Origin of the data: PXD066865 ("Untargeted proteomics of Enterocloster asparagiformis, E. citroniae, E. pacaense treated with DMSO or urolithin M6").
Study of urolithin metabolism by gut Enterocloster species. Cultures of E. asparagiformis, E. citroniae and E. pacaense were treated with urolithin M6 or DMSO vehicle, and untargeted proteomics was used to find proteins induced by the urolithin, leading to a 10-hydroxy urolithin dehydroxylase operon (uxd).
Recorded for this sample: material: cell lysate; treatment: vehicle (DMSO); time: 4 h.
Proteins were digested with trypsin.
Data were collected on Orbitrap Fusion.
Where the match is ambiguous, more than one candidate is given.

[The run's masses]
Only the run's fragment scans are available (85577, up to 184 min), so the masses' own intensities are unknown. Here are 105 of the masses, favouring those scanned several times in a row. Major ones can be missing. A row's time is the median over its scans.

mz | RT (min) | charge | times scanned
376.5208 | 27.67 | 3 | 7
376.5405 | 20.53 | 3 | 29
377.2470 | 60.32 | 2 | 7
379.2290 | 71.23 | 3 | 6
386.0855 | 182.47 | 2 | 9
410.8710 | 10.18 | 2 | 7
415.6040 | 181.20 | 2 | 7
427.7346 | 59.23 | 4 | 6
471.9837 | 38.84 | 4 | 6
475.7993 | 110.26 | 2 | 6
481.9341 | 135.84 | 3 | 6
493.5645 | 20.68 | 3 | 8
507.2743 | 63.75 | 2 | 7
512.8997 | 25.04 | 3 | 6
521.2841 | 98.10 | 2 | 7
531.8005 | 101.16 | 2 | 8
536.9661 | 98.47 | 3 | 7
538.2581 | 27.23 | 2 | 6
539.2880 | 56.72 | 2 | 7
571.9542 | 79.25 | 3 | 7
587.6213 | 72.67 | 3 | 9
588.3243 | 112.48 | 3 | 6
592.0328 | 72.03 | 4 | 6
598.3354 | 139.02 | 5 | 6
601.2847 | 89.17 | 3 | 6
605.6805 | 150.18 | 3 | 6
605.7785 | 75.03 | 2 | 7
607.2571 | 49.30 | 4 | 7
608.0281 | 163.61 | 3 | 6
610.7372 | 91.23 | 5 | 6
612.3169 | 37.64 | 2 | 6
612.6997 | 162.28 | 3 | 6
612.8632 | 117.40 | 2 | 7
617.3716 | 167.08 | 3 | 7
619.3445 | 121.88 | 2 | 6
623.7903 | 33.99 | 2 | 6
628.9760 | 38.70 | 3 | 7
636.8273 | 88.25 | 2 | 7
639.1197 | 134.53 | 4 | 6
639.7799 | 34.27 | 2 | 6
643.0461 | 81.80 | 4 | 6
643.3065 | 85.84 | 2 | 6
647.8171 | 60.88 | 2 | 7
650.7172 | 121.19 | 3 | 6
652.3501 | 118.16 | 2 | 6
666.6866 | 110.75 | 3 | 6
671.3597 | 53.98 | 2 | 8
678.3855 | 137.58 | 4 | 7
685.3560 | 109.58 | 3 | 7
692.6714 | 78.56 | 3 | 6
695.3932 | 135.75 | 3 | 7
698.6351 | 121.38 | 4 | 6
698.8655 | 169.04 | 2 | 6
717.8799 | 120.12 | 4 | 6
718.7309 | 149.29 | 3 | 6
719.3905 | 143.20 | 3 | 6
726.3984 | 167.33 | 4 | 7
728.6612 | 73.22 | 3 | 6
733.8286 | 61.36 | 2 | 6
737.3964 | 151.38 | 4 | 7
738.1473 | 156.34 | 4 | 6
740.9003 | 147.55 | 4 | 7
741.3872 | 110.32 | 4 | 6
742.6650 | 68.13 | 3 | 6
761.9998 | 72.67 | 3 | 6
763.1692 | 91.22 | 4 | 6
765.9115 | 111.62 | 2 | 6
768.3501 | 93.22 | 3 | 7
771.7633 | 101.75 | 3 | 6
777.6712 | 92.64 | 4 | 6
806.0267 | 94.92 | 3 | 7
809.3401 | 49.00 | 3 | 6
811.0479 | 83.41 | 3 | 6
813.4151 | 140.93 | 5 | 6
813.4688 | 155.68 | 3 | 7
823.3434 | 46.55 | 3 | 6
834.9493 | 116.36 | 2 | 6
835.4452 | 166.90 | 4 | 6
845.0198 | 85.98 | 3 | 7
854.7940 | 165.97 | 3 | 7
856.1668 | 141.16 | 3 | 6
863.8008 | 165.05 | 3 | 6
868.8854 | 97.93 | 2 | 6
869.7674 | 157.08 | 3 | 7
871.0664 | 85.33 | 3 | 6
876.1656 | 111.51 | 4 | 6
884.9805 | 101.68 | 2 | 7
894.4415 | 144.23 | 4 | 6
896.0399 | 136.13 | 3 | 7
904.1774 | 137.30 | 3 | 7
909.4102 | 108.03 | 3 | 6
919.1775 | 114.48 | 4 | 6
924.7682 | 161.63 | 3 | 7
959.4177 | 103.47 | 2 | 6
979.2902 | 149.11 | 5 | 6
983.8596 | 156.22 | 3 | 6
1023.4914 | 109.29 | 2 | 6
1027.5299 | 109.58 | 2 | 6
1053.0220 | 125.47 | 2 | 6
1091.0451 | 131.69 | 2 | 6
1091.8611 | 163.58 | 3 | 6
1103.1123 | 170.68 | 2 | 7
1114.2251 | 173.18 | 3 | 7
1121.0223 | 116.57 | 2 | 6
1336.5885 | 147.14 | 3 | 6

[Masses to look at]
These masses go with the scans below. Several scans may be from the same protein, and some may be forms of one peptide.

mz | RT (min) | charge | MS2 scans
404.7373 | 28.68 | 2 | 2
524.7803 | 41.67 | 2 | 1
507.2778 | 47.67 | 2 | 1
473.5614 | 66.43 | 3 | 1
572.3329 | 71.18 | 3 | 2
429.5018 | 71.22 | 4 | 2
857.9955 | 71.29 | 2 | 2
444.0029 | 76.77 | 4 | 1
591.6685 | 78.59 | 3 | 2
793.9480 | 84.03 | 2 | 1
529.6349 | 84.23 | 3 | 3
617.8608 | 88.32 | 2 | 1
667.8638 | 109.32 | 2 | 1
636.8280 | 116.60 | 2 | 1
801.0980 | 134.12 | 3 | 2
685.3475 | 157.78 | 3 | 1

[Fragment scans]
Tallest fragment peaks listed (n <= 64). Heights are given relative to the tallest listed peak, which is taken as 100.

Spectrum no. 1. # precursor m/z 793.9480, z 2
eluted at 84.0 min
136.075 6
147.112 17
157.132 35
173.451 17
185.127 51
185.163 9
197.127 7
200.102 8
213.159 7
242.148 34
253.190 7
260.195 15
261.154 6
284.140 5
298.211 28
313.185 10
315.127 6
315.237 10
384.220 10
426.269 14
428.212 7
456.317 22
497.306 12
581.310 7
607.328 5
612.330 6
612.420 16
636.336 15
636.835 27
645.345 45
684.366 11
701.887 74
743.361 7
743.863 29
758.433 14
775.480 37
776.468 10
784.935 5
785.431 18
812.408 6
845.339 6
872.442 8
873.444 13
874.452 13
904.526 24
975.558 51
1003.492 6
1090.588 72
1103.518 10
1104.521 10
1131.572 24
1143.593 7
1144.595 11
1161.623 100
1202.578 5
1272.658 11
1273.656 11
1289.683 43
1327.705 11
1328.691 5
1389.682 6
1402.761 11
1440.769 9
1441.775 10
Ions assigned: [(147.112, "y1 +K"), (260.195, "y2 +L"), (456.317, "y4 +PV"), (612.420, "y5 +R"), (775.480, "y6 +Y"), (904.526, "y7 +E"), (975.558, "y8 +A"), (1090.588, "y9 +D"), (1161.623, "y10 +A"), (581.310, "y10²⁺"), (1289.683, "y11 +Q"), (645.345, "y11²⁺"), (1402.761, "y12 +L"), (701.887, "y12²⁺"), (758.433, "y13²⁺ +L"), (185.127, "b2 +AL"), (298.211, "b3 +L"), (426.269, "b4 +Q"), (497.306, "b5 +A"), (612.330, "b6 +D"), (812.408, "b8 +AE"), (1131.572, "b10 +YR"), (1327.705, "b12 +PV"), (1440.769, "b13 +L"), (1143.593, "y10-H2O"), (1144.595, "y10-NH3"), (1272.658, "y11-NH3"), (636.336, "y11-H2O²⁺"), (636.835, "y11-NH3²⁺"), (157.132, "a2"), (784.935, "prec-H2O²⁺"), (785.431, "prec-NH3²⁺"), (185.163, "int VL-CO"), (197.127, "int PV"), (200.102, "int QA"), (213.159, "int VL"), (242.148, "int LQ"), (313.185, "int LQA"), (315.127, "int QAD"), (428.212, "int LQAD"), (136.075, "imm. Y"), (1273.656, "y11-NH3 M+1"), (1441.775, "b13 M+1")]
Likeliest peptide: ALLQADAEYRPVLK
Estimated confidence: very strong
Source protein: Small ribosomal subunit protein uS9 (rpsI, C0CVE1, [Clostridium] asparagiforme)

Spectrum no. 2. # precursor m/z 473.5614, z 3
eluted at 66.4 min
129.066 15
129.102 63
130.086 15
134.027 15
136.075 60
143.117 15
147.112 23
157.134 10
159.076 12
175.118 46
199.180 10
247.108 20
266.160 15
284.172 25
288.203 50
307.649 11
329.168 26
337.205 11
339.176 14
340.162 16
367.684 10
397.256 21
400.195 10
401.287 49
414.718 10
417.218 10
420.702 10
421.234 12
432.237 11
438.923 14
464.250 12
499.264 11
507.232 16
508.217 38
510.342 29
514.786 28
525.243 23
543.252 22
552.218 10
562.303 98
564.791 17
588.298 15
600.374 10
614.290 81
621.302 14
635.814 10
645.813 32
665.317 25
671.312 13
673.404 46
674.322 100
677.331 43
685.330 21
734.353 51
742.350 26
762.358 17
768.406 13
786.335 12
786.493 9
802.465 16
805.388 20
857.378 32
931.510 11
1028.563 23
Ions assigned: [(175.118, "y1 +R"), (288.203, "y2 +I"), (401.287, "y3 +L"), (562.303, "y4 +C[+58.0055]"), (677.331, "y5 +D"), (734.353, "y6 +G"), (367.684, "y6²⁺"), (805.388, "y7 +A"), (588.298, "y10²⁺ +RVD"), (645.813, "y11²⁺ +D"), (674.322, "y12²⁺ +G"), (129.066, "b2 +AG"), (400.195, "b4 +DR"), (499.264, "b5 +V"), (614.290, "b6 +D"), (307.649, "b6²⁺"), (685.330, "b7 +A"), (742.350, "b8 +G"), (857.378, "b9 +D"), (665.317, "y12-H2O²⁺")]
Likeliest peptide: AGDRVDAGDC[+58.0055]LIR
Estimated confidence: strong
Source protein: PTS system trehalose-specific EIIBC component (treP, A0ABV1D2N9, Enterocloster hominis)

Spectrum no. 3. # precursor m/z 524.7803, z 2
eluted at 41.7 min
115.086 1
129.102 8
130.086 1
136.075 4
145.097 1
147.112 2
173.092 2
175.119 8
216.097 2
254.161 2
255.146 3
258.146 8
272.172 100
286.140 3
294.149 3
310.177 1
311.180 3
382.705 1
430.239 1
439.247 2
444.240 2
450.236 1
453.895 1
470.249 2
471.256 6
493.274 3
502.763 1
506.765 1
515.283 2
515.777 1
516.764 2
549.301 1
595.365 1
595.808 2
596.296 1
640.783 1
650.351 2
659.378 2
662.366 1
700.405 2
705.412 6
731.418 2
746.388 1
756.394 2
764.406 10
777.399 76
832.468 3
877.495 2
Ions assigned: [(175.119, "y1 +R"), (272.172, "y2 +P"), (662.366, "b6"), (777.399, "b7 +D"), (254.161, "y2-H2O"), (255.146, "y2-NH3"), (515.777, "prec-H2O²⁺"), (136.075, "imm. Y")]
Likeliest peptide: AGYLTRDPR
Estimated confidence: strong
Source protein: Small ribosomal subunit protein uS9 (rpsI, C0CVE1, [Clostridium] asparagiforme)

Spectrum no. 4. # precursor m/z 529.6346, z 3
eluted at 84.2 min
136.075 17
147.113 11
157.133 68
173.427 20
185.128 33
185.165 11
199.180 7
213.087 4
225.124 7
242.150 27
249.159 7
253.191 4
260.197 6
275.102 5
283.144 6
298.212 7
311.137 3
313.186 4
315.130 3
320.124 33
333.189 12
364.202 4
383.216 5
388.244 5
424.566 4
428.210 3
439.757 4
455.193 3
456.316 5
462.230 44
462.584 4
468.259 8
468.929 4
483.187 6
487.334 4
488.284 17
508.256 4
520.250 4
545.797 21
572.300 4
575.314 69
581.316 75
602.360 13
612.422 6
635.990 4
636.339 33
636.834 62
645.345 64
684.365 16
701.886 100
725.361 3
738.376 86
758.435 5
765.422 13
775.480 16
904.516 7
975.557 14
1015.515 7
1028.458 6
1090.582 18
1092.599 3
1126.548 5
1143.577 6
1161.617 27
Same neutral mass as scan 1, at another charge and at about the same time. The peaks in common include that scan's y7, y8, y9, y10, y10²⁺, y11²⁺, y12²⁺ and y13²⁺.
Ions assigned: [(147.113, "y1 +K"), (260.197, "y2 +L"), (456.316, "y4 +PV"), (612.422, "y5 +R"), (775.480, "y6 +Y"), (388.244, "y6²⁺"), (904.516, "y7 +E"), (975.557, "y8 +A"), (488.284, "y8²⁺"), (1090.582, "y9 +D"), (545.797, "y9²⁺"), (1161.617, "y10 +A"), (581.316, "y10²⁺"), (645.345, "y11²⁺ +Q"), (701.886, "y12²⁺ +L"), (468.259, "y12³⁺"), (758.435, "y13²⁺ +L"), (185.128, "b2 +AL"), (298.212, "b3 +L"), (636.339, "y11-H2O²⁺"), (636.834, "y11-NH3²⁺"), (157.133, "a2"), (242.150, "int LQ"), (313.186, "int LQA"), (315.130, "int QAD"), (428.210, "int LQAD"), (520.250, "int AEYR"), (136.075, "imm. Y")]
Likeliest peptide: ALLQADAEYRPVLK
Estimated confidence: very strong
Source protein: Small ribosomal subunit protein uS9 (rpsI, C0CVE1, [Clostridium] asparagiforme)

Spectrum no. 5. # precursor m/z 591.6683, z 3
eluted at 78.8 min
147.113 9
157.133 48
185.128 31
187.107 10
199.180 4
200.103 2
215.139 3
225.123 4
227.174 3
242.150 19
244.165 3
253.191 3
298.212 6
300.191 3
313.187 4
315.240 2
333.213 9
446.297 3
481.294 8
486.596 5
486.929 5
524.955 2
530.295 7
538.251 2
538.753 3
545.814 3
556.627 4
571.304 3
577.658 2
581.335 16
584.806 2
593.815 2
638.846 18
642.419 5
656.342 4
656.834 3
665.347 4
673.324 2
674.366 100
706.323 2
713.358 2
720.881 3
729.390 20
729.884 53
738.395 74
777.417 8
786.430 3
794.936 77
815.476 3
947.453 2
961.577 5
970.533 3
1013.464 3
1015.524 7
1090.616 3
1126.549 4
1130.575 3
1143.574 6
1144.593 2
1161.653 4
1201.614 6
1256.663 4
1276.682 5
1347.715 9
Against scan 4, this peptide measures about 186.10 Da heavier. The peaks in common include scan 4's b2, b3 and y1. Shifted by that mass, divided by the ion's charge: scan 4's y2 to 446.297 (y3 here), y4 to 642.419 (y5 here), y6 to 961.577 (y7 here), y6²⁺ to 481.294 (y7²⁺ here), y7 to 1090.616 (y8 here).
Ions assigned: [(147.113, "y1 +K"), (333.213, "y2 +K[+58.0055]"), (446.297, "y3 +L"), (642.419, "y5 +PV"), (961.577, "y7 +YR"), (481.294, "y7²⁺"), (1090.616, "y8 +E"), (545.814, "y8²⁺"), (1161.653, "y9 +A"), (581.335, "y9²⁺"), (1276.682, "y10 +D"), (638.846, "y10²⁺"), (1347.715, "y11 +A"), (674.366, "y11²⁺"), (738.395, "y12²⁺ +Q"), (794.936, "y13²⁺ +L"), (530.295, "y13³⁺"), (185.128, "b2 +AL"), (298.212, "b3 +L"), (215.139, "y3-NH3²⁺"), (729.390, "y12-H2O²⁺"), (729.884, "y12-NH3²⁺"), (786.430, "y13-NH3²⁺"), (157.133, "a2"), (199.180, "int LL-CO"), (200.103, "int QA"), (227.174, "int LL"), (242.150, "int LQ"), (300.191, "int LK[+58.0055]"), (313.187, "int LQA")]
Likeliest peptide: ALLQADAEYRPVLK[+58.0055]K
Estimated confidence: moderate
Source protein: Small ribosomal subunit protein uS9 (rpsI, C0CVE1, [Clostridium] asparagiforme), if the peptide is right

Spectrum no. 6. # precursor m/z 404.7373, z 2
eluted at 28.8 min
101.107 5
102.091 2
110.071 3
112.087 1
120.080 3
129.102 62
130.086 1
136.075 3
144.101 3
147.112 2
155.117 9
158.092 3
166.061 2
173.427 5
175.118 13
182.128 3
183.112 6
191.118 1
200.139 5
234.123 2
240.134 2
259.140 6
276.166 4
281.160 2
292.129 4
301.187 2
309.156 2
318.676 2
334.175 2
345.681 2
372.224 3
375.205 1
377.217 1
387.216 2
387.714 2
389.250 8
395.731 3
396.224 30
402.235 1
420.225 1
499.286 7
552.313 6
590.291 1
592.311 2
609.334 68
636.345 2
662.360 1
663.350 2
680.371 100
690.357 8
Ions assigned: [(175.118, "y1 +R"), (276.166, "y2 +T"), (389.250, "y3 +L"), (552.313, "y4 +Y"), (609.334, "y5 +G"), (680.371, "y6 +A"), (200.139, "b2 +KA"), (420.225, "b4 +GY"), (158.092, "y1-NH3"), (259.140, "y2-NH3"), (372.224, "y3-NH3"), (592.311, "y5-NH3"), (662.360, "y6-H2O"), (663.350, "y6-NH3"), (182.128, "b2-H2O"), (183.112, "b2-NH3"), (240.134, "b3-NH3"), (101.107, "a1"), (395.731, "prec-H2O²⁺"), (396.224, "prec-NH3²⁺"), (292.129, "int AGY"), (334.175, "int GYL"), (112.087, "imm. R-NH3"), (136.075, "imm. Y")]
Likeliest peptide: KAGYLTR
Estimated confidence: very strong
Source protein: Small ribosomal subunit protein uS9 (rpsI, C0CVE1, [Clostridium] asparagiforme)

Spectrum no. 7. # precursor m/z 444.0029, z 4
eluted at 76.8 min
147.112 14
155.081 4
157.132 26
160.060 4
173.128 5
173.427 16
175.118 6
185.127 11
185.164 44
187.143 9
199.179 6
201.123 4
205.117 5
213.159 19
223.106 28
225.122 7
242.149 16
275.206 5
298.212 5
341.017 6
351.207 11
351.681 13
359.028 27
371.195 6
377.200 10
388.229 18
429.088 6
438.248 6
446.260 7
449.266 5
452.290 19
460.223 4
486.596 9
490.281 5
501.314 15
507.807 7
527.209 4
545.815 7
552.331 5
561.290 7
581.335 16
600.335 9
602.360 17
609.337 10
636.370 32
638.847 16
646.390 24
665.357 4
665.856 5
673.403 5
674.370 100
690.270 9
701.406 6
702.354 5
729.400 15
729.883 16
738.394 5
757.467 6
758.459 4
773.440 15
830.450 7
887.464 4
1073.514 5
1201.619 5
Ions assigned: -
Likeliest peptide: unidentified

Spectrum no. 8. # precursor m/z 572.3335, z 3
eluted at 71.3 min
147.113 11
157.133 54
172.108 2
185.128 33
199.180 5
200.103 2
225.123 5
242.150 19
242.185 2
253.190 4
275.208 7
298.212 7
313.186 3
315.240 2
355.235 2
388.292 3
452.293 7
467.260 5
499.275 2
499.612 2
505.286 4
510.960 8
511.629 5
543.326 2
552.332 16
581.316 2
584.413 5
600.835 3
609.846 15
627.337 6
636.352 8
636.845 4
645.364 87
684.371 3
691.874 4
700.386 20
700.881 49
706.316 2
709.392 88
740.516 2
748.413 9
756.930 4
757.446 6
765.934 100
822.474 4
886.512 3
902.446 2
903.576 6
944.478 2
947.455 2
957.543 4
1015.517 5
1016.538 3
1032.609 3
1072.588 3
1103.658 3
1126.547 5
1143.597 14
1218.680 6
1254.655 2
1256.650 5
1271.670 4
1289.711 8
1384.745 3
Relative to scan 4, this peptide measures about 128.10 Da heavier. Recurring here: scan 4's b2, b3 and y1. Shifted by that mass, divided by the ion's charge: scan 4's y2 to 388.292 (y3 here), y4 to 584.413 (y5 here), y5 to 740.516 (y6 here), y6 to 903.576 (y7 here), y6²⁺ to 452.293 (y7²⁺ here).
Ions assigned: [(147.113, "y1 +K"), (275.208, "y2 +K"), (388.292, "y3 +L"), (584.413, "y5 +PV"), (740.516, "y6 +R"), (903.576, "y7 +Y"), (452.293, "y7²⁺"), (1103.658, "y9 +AE"), (552.332, "y9²⁺"), (1218.680, "y10 +D"), (609.846, "y10²⁺"), (1289.711, "y11 +A"), (645.364, "y11²⁺"), (709.392, "y12²⁺ +Q"), (765.934, "y13²⁺ +L"), (510.960, "y13³⁺"), (822.474, "y14²⁺ +L"), (185.128, "b2 +AL"), (298.212, "b3 +L"), (543.326, "y9-H2O²⁺"), (600.835, "y10-H2O²⁺"), (636.352, "y11-H2O²⁺"), (636.845, "y11-NH3²⁺"), (700.386, "y12-H2O²⁺"), (700.881, "y12-NH3²⁺"), (756.930, "y13-H2O²⁺"), (157.133, "a2"), (172.108, "int QA-CO"), (200.103, "int QA"), (242.150, "int LQ"), (242.185, "int LK"), (313.186, "int LQA"), (355.235, "int LLQ")]
Likeliest peptide: ALLQADAEYRPVLKK
Estimated confidence: very strong
Source protein: Small ribosomal subunit protein uS9 (rpsI, C0CVE1, [Clostridium] asparagiforme)

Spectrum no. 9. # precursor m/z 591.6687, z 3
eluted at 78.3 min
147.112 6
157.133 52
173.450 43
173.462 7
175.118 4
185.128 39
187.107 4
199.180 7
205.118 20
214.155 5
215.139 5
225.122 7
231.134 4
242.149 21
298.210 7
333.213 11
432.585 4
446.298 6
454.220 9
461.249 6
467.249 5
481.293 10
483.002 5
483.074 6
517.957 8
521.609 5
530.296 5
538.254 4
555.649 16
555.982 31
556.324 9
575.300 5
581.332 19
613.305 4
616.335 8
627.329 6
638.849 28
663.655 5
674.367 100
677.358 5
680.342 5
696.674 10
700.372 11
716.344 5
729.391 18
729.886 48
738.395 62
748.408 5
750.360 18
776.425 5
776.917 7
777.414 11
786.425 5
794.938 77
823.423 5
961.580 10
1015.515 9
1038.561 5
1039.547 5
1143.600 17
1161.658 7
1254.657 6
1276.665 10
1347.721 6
Relative to scan 8, this peptide measures about 58.01 Da heavier. The peaks in common include scan 8's b2 and b3. Moved by the same mass, divided by the ion's charge: scan 8's y1 to 205.118, y2 to 333.213, y3 to 446.298, y7 to 961.580, y7²⁺ to 481.293.
Ions assigned: [(205.118, "y1 +K[+58.0055]"), (333.213, "y2 +K"), (446.298, "y3 +L"), (961.580, "y7"), (481.293, "y7²⁺"), (1161.658, "y9 +AE"), (581.332, "y9²⁺"), (638.849, "y10²⁺ +D"), (1347.721, "y11 +A"), (674.367, "y11²⁺"), (738.395, "y12²⁺ +Q"), (794.938, "y13²⁺ +L"), (530.296, "y13³⁺"), (185.128, "b2 +AL"), (298.210, "b3 +L"), (187.107, "y1-H2O"), (215.139, "y3-NH3²⁺"), (729.391, "y12-H2O²⁺"), (729.886, "y12-NH3²⁺"), (786.425, "y13-NH3²⁺"), (776.425, "b14-NH3²⁺"), (157.133, "a2"), (214.155, "int LQ-CO"), (242.149, "int LQ")]
Likeliest peptide: ALLQADAEYRPVLKK[+58.0055]
Estimated confidence: moderate
Source protein: Small ribosomal subunit protein uS9 (rpsI, C0CVE1, [Clostridium] asparagiforme), if the peptide is right

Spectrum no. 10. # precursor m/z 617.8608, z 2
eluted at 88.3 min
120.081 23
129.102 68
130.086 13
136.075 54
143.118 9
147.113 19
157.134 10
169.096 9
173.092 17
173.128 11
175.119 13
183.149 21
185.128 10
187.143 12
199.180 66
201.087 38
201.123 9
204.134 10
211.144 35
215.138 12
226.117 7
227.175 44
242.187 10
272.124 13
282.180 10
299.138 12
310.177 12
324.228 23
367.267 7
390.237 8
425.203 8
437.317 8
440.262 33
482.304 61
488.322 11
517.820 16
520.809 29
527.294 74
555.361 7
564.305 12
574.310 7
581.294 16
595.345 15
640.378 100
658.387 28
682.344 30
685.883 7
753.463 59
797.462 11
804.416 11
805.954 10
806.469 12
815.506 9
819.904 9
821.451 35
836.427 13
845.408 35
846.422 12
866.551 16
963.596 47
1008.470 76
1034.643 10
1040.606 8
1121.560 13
Ions assigned: [(175.119, "y1 +R"), (440.262, "y4 +PAP"), (527.294, "y5 +S"), (640.378, "y6 +L"), (753.463, "y7 +I"), (866.551, "y8 +L"), (963.596, "y9 +P"), (482.304, "y9²⁺"), (1034.643, "y10 +A"), (517.820, "y10²⁺"), (201.087, "b2 +AE"), (272.124, "b3 +A"), (595.345, "b6 +PLI"), (173.092, "a2"), (282.180, "int APL"), (324.228, "int PLI")]
Likeliest peptide: AEAPLILSPAPR
Estimated confidence: very strong
Source protein: Acyl-ACP thioesterase (ABID13_000395, A0A3E2V2T1, Enterocloster citroniae)

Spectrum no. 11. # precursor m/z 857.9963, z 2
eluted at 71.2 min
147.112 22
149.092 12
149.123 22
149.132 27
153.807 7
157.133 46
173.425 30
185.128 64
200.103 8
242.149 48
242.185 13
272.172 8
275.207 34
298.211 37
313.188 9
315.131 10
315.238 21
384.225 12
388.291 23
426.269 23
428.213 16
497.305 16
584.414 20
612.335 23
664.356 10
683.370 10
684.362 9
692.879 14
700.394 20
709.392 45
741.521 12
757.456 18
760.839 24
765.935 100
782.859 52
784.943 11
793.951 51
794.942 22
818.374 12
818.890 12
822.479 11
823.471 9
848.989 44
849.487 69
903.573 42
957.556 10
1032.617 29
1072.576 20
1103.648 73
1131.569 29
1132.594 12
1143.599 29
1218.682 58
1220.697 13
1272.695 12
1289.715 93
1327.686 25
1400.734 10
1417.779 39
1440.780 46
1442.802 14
Same neutral mass as scan 8, at another charge and at about the same time. The peaks in common include that scan's y5, y7, y9, y10, y11, y12²⁺, y13²⁺ and y14²⁺.
Ions assigned: [(147.112, "y1 +K"), (275.207, "y2 +K"), (388.291, "y3 +L"), (584.414, "y5 +PV"), (903.573, "y7 +YR"), (1032.617, "y8 +E"), (1103.648, "y9 +A"), (1218.682, "y10 +D"), (1289.715, "y11 +A"), (1417.779, "y12 +Q"), (709.392, "y12²⁺"), (765.935, "y13²⁺ +L"), (822.479, "y14²⁺ +L"), (185.128, "b2 +AL"), (298.211, "b3 +L"), (426.269, "b4 +Q"), (497.305, "b5 +A"), (612.335, "b6 +D"), (683.370, "b7 +A"), (1131.569, "b10 +EYR"), (1327.686, "b12 +PV"), (664.356, "b12²⁺"), (1440.780, "b13 +L"), (784.943, "b14²⁺ +K"), (1272.695, "y11-NH3"), (1400.734, "y12-NH3"), (700.394, "y12-H2O²⁺"), (157.133, "a2"), (848.989, "prec-H2O²⁺"), (849.487, "prec-NH3²⁺"), (200.103, "int QA"), (242.149, "int LQ"), (242.185, "int LK"), (313.188, "int LQA"), (315.131, "int QAD"), (428.213, "int LQAD")]
Likeliest peptide: ALLQADAEYRPVLKK
Estimated confidence: very strong
Source protein: Small ribosomal subunit protein uS9 (rpsI, C0CVE1, [Clostridium] asparagiforme)

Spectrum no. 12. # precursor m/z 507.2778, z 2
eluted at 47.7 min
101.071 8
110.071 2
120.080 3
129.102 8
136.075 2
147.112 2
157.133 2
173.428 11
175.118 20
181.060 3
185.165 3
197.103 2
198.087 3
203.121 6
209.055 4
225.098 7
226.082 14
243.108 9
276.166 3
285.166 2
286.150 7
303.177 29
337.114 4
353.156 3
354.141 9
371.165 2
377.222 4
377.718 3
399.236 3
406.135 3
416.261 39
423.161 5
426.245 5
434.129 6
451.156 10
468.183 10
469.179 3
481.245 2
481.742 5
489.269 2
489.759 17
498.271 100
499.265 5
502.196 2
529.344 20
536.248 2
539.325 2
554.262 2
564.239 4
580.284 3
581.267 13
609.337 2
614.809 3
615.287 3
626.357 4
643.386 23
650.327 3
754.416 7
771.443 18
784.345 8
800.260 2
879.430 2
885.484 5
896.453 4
Ions assigned: [(175.118, "y1 +R"), (303.177, "y2 +Q"), (416.261, "y3 +L"), (529.344, "y4 +L"), (643.386, "y5 +N"), (771.443, "y6 +Q"), (885.484, "y7 +N"), (243.108, "b2 +QN"), (371.165, "b3 +Q"), (285.166, "y2-H2O"), (286.150, "y2-NH3"), (399.236, "y3-NH3"), (626.357, "y5-NH3"), (754.416, "y6-NH3"), (225.098, "b2-H2O"), (226.082, "b2-NH3"), (353.156, "b3-H2O"), (354.141, "b3-NH3"), (468.183, "b4-NH3"), (580.284, "b5-H2O"), (581.267, "b5-NH3"), (101.071, "a1"), (498.271, "prec-H2O²⁺")]
Likeliest peptide: QNQNLLQR
Estimated confidence: very strong
Source protein: PTS system trehalose-specific EIIBC component (treP, A0ABV1D2N9, Enterocloster hominis)

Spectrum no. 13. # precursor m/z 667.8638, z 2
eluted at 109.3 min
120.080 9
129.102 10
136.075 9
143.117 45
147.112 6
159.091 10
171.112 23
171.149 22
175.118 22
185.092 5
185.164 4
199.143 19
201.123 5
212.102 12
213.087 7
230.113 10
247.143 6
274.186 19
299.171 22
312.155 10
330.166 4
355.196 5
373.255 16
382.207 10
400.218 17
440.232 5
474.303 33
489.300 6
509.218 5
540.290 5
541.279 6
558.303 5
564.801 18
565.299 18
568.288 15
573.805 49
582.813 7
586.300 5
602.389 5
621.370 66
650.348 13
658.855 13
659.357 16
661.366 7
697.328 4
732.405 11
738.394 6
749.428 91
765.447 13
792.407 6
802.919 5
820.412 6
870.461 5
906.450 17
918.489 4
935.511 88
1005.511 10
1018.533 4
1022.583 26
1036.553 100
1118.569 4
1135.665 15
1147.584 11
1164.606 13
Ions assigned: [(175.118, "y1 +R"), (274.186, "y2 +V"), (373.255, "y3 +V"), (474.303, "y4 +T"), (621.370, "y5 +F"), (749.428, "y6 +Q"), (935.511, "y7 +W"), (1036.553, "y8 +T"), (1164.606, "y9 +Q"), (582.813, "y9²⁺"), (171.112, "b2 +GL"), (299.171, "b3 +Q"), (400.218, "b4 +T"), (586.300, "b5 +W"), (732.405, "y6-NH3"), (918.489, "y7-NH3"), (1147.584, "y9-NH3"), (573.805, "y9-H2O²⁺"), (382.207, "b4-H2O"), (568.288, "b5-H2O"), (697.328, "b6-NH3"), (143.117, "a2"), (558.303, "a5"), (658.855, "prec-H2O²⁺"), (201.123, "int TV"), (212.102, "int QT-H2O"), (230.113, "int QT"), (120.080, "imm. F"), (159.091, "imm. W"), (659.357, "prec-H2O²⁺ M+1")]
Likeliest peptide: GLQTWQFTVVR
Estimated confidence: very strong
Source protein: Nitroreductase family protein (CLOSTASPAR_02797, C0D0L1, [Clostridium] asparagiforme)
Looks chimeric with: VVISGIYITQIK (2+, m/z 667.41): y1 147.112, b2 199.143, y4 489.300, y5 602.389, y6 765.447, y9 1022.583, y10 1135.665

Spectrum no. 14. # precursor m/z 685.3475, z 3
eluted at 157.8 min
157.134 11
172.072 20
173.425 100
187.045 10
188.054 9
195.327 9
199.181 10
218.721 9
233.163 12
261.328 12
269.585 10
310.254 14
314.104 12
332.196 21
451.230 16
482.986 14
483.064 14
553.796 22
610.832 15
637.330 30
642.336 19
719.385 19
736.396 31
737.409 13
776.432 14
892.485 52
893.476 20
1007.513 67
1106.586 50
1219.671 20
Ions assigned: -
Likeliest peptide: unknown

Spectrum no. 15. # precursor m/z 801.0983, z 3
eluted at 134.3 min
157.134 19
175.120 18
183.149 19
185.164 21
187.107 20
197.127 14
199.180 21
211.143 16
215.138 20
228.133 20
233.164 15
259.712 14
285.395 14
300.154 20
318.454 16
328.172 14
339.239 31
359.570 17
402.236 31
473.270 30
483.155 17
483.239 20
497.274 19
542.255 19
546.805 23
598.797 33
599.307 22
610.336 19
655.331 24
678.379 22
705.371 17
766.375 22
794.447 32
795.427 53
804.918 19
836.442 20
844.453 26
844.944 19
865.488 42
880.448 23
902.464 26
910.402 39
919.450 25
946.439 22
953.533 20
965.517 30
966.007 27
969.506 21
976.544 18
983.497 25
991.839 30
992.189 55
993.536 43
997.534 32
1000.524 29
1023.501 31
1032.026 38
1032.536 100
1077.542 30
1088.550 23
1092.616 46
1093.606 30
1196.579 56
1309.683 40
Ions assigned: [(402.236, "y4"), (473.270, "y5 +A"), (610.336, "y6 +H"), (794.447, "y8 +AL"), (865.488, "y9 +A"), (993.536, "y10 +Q"), (497.274, "y10²⁺"), (1092.616, "y11 +V"), (546.805, "y11²⁺"), (983.497, "y18²⁺"), (1032.026, "y19²⁺ +P"), (1088.550, "y20²⁺ +I"), (339.239, "b3 +KPI"), (542.255, "b9²⁺"), (1196.579, "b10 +L"), (598.797, "b10²⁺"), (1309.683, "b11 +I"), (655.331, "b11²⁺"), (1000.524, "b18²⁺"), (228.133, "y5-H2O²⁺"), (1023.501, "y19-NH3²⁺"), (795.427, "prec-NH3³⁺"), (183.149, "int PI-CO"), (211.143, "int PI")]
Likeliest peptide: KPIPEEEMELIVQAALHAPSAK
Estimated confidence: very strong
Source protein: Nitroreductase family protein (CLOSTASPAR_02797, C0D0L1, [Clostridium] asparagiforme)

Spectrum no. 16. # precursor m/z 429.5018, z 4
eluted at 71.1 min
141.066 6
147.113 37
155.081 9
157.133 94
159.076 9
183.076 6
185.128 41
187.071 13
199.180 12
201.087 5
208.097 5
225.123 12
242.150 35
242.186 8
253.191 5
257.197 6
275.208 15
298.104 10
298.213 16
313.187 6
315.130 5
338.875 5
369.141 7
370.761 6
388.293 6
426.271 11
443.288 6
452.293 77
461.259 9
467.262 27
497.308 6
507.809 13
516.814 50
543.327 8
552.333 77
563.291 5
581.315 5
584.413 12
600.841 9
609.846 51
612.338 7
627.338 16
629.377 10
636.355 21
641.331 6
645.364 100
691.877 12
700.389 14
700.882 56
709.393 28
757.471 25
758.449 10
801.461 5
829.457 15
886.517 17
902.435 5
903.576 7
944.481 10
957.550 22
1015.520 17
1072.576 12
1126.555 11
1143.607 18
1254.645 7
Same neutral mass as scan 11, in a different charge state and at about the same time. Recurring here: that scan's b5, b6, y1, y2, y3, y5, y7 and y12²⁺.
Ions assigned: [(147.113, "y1 +K"), (275.208, "y2 +K"), (388.293, "y3 +L"), (584.413, "y5 +PV"), (370.761, "y6²⁺ +R"), (903.576, "y7 +Y"), (452.293, "y7²⁺"), (516.814, "y8²⁺ +E"), (552.333, "y9²⁺ +A"), (609.846, "y10²⁺ +D"), (645.364, "y11²⁺ +A"), (709.393, "y12²⁺ +Q"), (185.128, "b2 +AL"), (298.213, "b3 +L"), (426.271, "b4 +Q"), (497.308, "b5 +A"), (612.338, "b6 +D"), (257.197, "y2-H2O"), (507.809, "y8-H2O²⁺"), (543.327, "y9-H2O²⁺"), (600.841, "y10-H2O²⁺"), (636.355, "y11-H2O²⁺"), (700.389, "y12-H2O²⁺"), (700.882, "y12-NH3²⁺"), (157.133, "a2"), (159.076, "int AD-CO"), (183.076, "int AE-H2O"), (187.071, "int AD"), (201.087, "int AE"), (242.150, "int LQ"), (242.186, "int LK"), (313.187, "int LQA"), (315.130, "int QAD")]
Likeliest peptide: ALLQADAEYRPVLKK
Estimated confidence: very strong
Source protein: Small ribosomal subunit protein uS9 (rpsI, C0CVE1, [Clostridium] asparagiforme)

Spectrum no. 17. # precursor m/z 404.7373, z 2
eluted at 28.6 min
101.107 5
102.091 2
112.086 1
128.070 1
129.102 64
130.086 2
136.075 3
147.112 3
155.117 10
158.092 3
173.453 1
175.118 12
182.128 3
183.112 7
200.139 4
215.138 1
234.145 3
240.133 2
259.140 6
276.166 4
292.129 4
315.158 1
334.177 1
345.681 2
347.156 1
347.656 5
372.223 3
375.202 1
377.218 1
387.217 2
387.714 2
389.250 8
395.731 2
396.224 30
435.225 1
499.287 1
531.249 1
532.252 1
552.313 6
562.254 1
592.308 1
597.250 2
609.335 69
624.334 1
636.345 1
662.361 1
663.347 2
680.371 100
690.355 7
Same precursor as scan 6 and at about the same time. Shared peaks include that scan's b2, y1, y2, y3, y4, y5 and y6.
Ions assigned: [(175.118, "y1 +R"), (276.166, "y2 +T"), (389.250, "y3 +L"), (552.313, "y4 +Y"), (609.335, "y5 +G"), (680.371, "y6 +A"), (200.139, "b2 +KA"), (158.092, "y1-NH3"), (259.140, "y2-NH3"), (372.223, "y3-NH3"), (592.308, "y5-NH3"), (662.361, "y6-H2O"), (663.347, "y6-NH3"), (182.128, "b2-H2O"), (183.112, "b2-NH3"), (240.133, "b3-NH3"), (101.107, "a1"), (395.731, "prec-H2O²⁺"), (396.224, "prec-NH3²⁺"), (215.138, "int LT"), (292.129, "int AGY"), (334.177, "int GYL"), (435.225, "int GYLT"), (112.086, "imm. R-NH3"), (136.075, "imm. Y")]
Likeliest peptide: KAGYLTR
Estimated confidence: very strong
Source protein: Small ribosomal subunit protein uS9 (rpsI, C0CVE1, [Clostridium] asparagiforme)

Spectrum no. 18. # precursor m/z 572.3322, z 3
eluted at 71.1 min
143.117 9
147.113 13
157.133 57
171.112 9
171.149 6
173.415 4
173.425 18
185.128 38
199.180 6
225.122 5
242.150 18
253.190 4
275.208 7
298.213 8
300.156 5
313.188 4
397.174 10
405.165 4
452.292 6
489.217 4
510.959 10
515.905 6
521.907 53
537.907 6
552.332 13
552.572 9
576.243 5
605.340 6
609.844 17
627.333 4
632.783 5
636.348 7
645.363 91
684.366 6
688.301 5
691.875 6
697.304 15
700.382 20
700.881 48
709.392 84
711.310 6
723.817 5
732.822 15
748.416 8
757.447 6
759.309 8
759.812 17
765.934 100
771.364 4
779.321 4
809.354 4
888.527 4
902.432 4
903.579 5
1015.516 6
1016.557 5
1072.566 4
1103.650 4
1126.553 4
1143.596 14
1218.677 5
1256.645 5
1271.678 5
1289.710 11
The same neutral mass as scan 11, in a different charge state and at about the same time. Recurring here: scan 11's y1, y2, y7, y9, y10, y11, y12²⁺ and y13²⁺.
Ions assigned: [(147.113, "y1 +K"), (275.208, "y2 +K"), (903.579, "y7"), (452.292, "y7²⁺"), (1103.650, "y9 +AE"), (552.332, "y9²⁺"), (1218.677, "y10 +D"), (609.844, "y10²⁺"), (1289.710, "y11 +A"), (645.363, "y11²⁺"), (709.392, "y12²⁺ +Q"), (765.934, "y13²⁺ +L"), (510.959, "y13³⁺"), (185.128, "b2 +AL"), (298.213, "b3 +L"), (700.382, "y12-H2O²⁺"), (700.881, "y12-NH3²⁺"), (157.133, "a2"), (242.150, "int LQ"), (313.188, "int LQA")]
Likeliest peptide: ALLQADAEYRPVLKK
Estimated confidence: very strong
Source protein: Small ribosomal subunit protein uS9 (rpsI, C0CVE1, [Clostridium] asparagiforme)

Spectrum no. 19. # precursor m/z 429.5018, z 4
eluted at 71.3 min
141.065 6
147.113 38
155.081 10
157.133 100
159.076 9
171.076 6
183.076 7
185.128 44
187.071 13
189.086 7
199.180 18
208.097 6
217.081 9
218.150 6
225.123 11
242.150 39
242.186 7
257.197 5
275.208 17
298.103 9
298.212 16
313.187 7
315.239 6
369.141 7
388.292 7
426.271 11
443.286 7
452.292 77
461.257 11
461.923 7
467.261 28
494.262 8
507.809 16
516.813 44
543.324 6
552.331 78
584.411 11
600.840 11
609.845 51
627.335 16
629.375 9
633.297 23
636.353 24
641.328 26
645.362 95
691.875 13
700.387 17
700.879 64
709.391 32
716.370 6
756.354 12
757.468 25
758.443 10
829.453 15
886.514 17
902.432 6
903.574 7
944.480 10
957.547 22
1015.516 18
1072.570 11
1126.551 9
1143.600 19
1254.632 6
The same precursor as scan 16 and at about the same time. Recurring here: that scan's y5, y7, y7²⁺, y8²⁺, y9²⁺, y10²⁺, y11²⁺ and y12²⁺.
Ions assigned: [(147.113, "y1 +K"), (275.208, "y2 +K"), (388.292, "y3 +L"), (584.411, "y5 +PV"), (903.574, "y7 +YR"), (452.292, "y7²⁺"), (516.813, "y8²⁺ +E"), (552.331, "y9²⁺ +A"), (609.845, "y10²⁺ +D"), (645.362, "y11²⁺ +A"), (709.391, "y12²⁺ +Q"), (185.128, "b2 +AL"), (298.212, "b3 +L"), (426.271, "b4 +Q"), (257.197, "y2-H2O"), (507.809, "y8-H2O²⁺"), (543.324, "y9-H2O²⁺"), (600.840, "y10-H2O²⁺"), (636.353, "y11-H2O²⁺"), (700.387, "y12-H2O²⁺"), (700.879, "y12-NH3²⁺"), (157.133, "a2"), (159.076, "int AD-CO"), (187.071, "int AD"), (242.150, "int LQ"), (242.186, "int LK"), (313.187, "int LQA")]
Likeliest peptide: ALLQADAEYRPVLKK
Estimated confidence: very strong
Source protein: Small ribosomal subunit protein uS9 (rpsI, C0CVE1, [Clostridium] asparagiforme)

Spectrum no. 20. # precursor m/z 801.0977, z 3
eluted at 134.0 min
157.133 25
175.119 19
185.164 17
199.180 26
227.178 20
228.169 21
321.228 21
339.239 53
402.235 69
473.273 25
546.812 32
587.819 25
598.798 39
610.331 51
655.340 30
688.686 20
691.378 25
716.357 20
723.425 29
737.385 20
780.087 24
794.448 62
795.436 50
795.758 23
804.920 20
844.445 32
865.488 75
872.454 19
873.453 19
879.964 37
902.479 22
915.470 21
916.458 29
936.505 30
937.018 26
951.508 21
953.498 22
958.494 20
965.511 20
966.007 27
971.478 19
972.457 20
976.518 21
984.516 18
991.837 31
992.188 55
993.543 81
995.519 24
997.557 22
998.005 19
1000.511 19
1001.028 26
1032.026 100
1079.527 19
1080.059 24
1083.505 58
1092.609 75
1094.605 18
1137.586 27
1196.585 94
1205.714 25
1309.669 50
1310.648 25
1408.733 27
The same precursor as scan 15 and at about the same time. Recurring here: that scan's y5, y6, y8, y9, y10, y11, y11²⁺ and y19²⁺.
Ions assigned: [(402.235, "y4"), (473.273, "y5 +A"), (610.331, "y6 +H"), (794.448, "y8 +AL"), (865.488, "y9 +A"), (993.543, "y10 +Q"), (1092.609, "y11 +V"), (546.812, "y11²⁺"), (1205.714, "y12 +I"), (1032.026, "y19²⁺"), (339.239, "b3 +KPI"), (1083.505, "b9"), (1196.585, "b10 +L"), (598.798, "b10²⁺"), (1309.669, "b11 +I"), (655.340, "b11²⁺"), (1408.733, "b12 +V"), (976.518, "y10-NH3"), (1080.059, "y20-NH3²⁺"), (321.228, "b3-H2O"), (199.180, "int LI-CO"), (227.178, "int LI")]
Likeliest peptide: KPIPEEEMELIVQAALHAPSAK
Estimated confidence: very strong
Source protein: Nitroreductase family protein (CLOSTASPAR_02797, C0D0L1, [Clostridium] asparagiforme)

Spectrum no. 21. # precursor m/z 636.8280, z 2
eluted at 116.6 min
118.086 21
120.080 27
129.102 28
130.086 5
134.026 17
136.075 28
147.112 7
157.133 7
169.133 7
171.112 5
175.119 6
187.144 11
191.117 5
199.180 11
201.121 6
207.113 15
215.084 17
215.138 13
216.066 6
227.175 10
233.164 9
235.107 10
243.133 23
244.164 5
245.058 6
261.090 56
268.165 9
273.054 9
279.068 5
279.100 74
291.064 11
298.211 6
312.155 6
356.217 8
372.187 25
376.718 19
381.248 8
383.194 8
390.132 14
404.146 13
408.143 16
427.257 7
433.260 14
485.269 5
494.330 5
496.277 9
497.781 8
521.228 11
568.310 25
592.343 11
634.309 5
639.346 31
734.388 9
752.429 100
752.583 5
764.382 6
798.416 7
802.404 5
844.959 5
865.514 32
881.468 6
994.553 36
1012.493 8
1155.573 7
Ions assigned: [(118.086, "y1 +V"), (279.100, "y2 +C[+58.0055]"), (408.143, "y3 +E"), (521.228, "y4 +L"), (634.309, "y5 +L"), (372.187, "b4"), (568.310, "b6 +PV"), (639.346, "b7 +A"), (752.429, "b8 +L"), (376.718, "b8²⁺"), (865.514, "b9 +L"), (433.260, "b9²⁺"), (994.553, "b10 +E"), (497.781, "b10²⁺"), (1155.573, "b11 +C[+58.0055]"), (261.090, "y2-H2O"), (390.132, "y3-H2O"), (171.112, "int VA"), (199.180, "int LL-CO"), (215.138, "int LE-CO"), (227.175, "int LL"), (243.133, "int LE"), (268.165, "int PVA"), (273.054, "int EC[+58.0055]-H2O"), (291.064, "int EC[+58.0055]"), (298.211, "int ALL"), (312.155, "int DPV"), (356.217, "int LLE"), (381.248, "int PVAL"), (383.194, "int DPVA"), (404.146, "int LEC[+58.0055]"), (427.257, "int ALLE"), (494.330, "int PVALL")]
Likeliest peptide: AGKDPVALLEC[+58.0055]V
Estimated confidence: strong
Source protein: PTS system trehalose-specific EIIBC component (treP, A0ABV1D2N9, Enterocloster hominis)

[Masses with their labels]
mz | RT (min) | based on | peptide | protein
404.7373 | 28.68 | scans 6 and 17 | KAGYLTR | rpsI
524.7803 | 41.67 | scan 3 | AGYLTRDPR | rpsI
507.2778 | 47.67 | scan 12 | QNQNLLQR | treP
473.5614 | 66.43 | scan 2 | AGDRVDAGDC[+58.0055]LIR | treP
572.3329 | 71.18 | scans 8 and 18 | ALLQADAEYRPVLKK | rpsI
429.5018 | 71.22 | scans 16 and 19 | ALLQADAEYRPVLKK | rpsI
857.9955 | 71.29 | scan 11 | ALLQADAEYRPVLKK | rpsI
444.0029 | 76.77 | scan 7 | unassigned | -
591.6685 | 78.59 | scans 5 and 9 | ALLQADAEYRPVLKK[+58.0055] (uncertain) | rpsI, if the peptide is right
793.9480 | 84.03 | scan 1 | ALLQADAEYRPVLK | rpsI
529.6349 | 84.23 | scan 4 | ALLQADAEYRPVLK | rpsI
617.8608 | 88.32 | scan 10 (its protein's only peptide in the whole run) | AEAPLILSPAPR | Acyl-ACP thioesterase (A0A3E2V2T1) (rests on one peptide)
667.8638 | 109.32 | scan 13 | GLQTWQFTVVR | Nitroreductase family protein (C0D0L1)
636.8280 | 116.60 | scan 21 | AGKDPVALLEC[+58.0055]V | treP
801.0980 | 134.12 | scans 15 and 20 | KPIPEEEMELIVQAALHAPSAK | Nitroreductase family protein (C0D0L1)
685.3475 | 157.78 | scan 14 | unassigned | -

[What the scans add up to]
- Scans 1, 3, 4, 6, 8, 11, 16, 17, 18 and 19: 4 peptides of Small ribosomal subunit protein uS9 (rpsI, C0CVE1, [Clostridium] asparagiforme). These scans cover residues 92-115 of its 136 residues. Scans 5 and 9 may belong here too.
- Scans 2, 12 and 21: 3 peptides of PTS system trehalose-specific EIIBC component (treP, A0ABV1D2N9, Enterocloster hominis). These scans cover residues 98-105, 596-608 and 646-657 of its 657 residues.
- Scans 13, 15 and 20: 2 peptides of Nitroreductase family protein (CLOSTASPAR_02797, C0D0L1, [Clostridium] asparagiforme). These scans cover residues 20-52 of its 171 residues.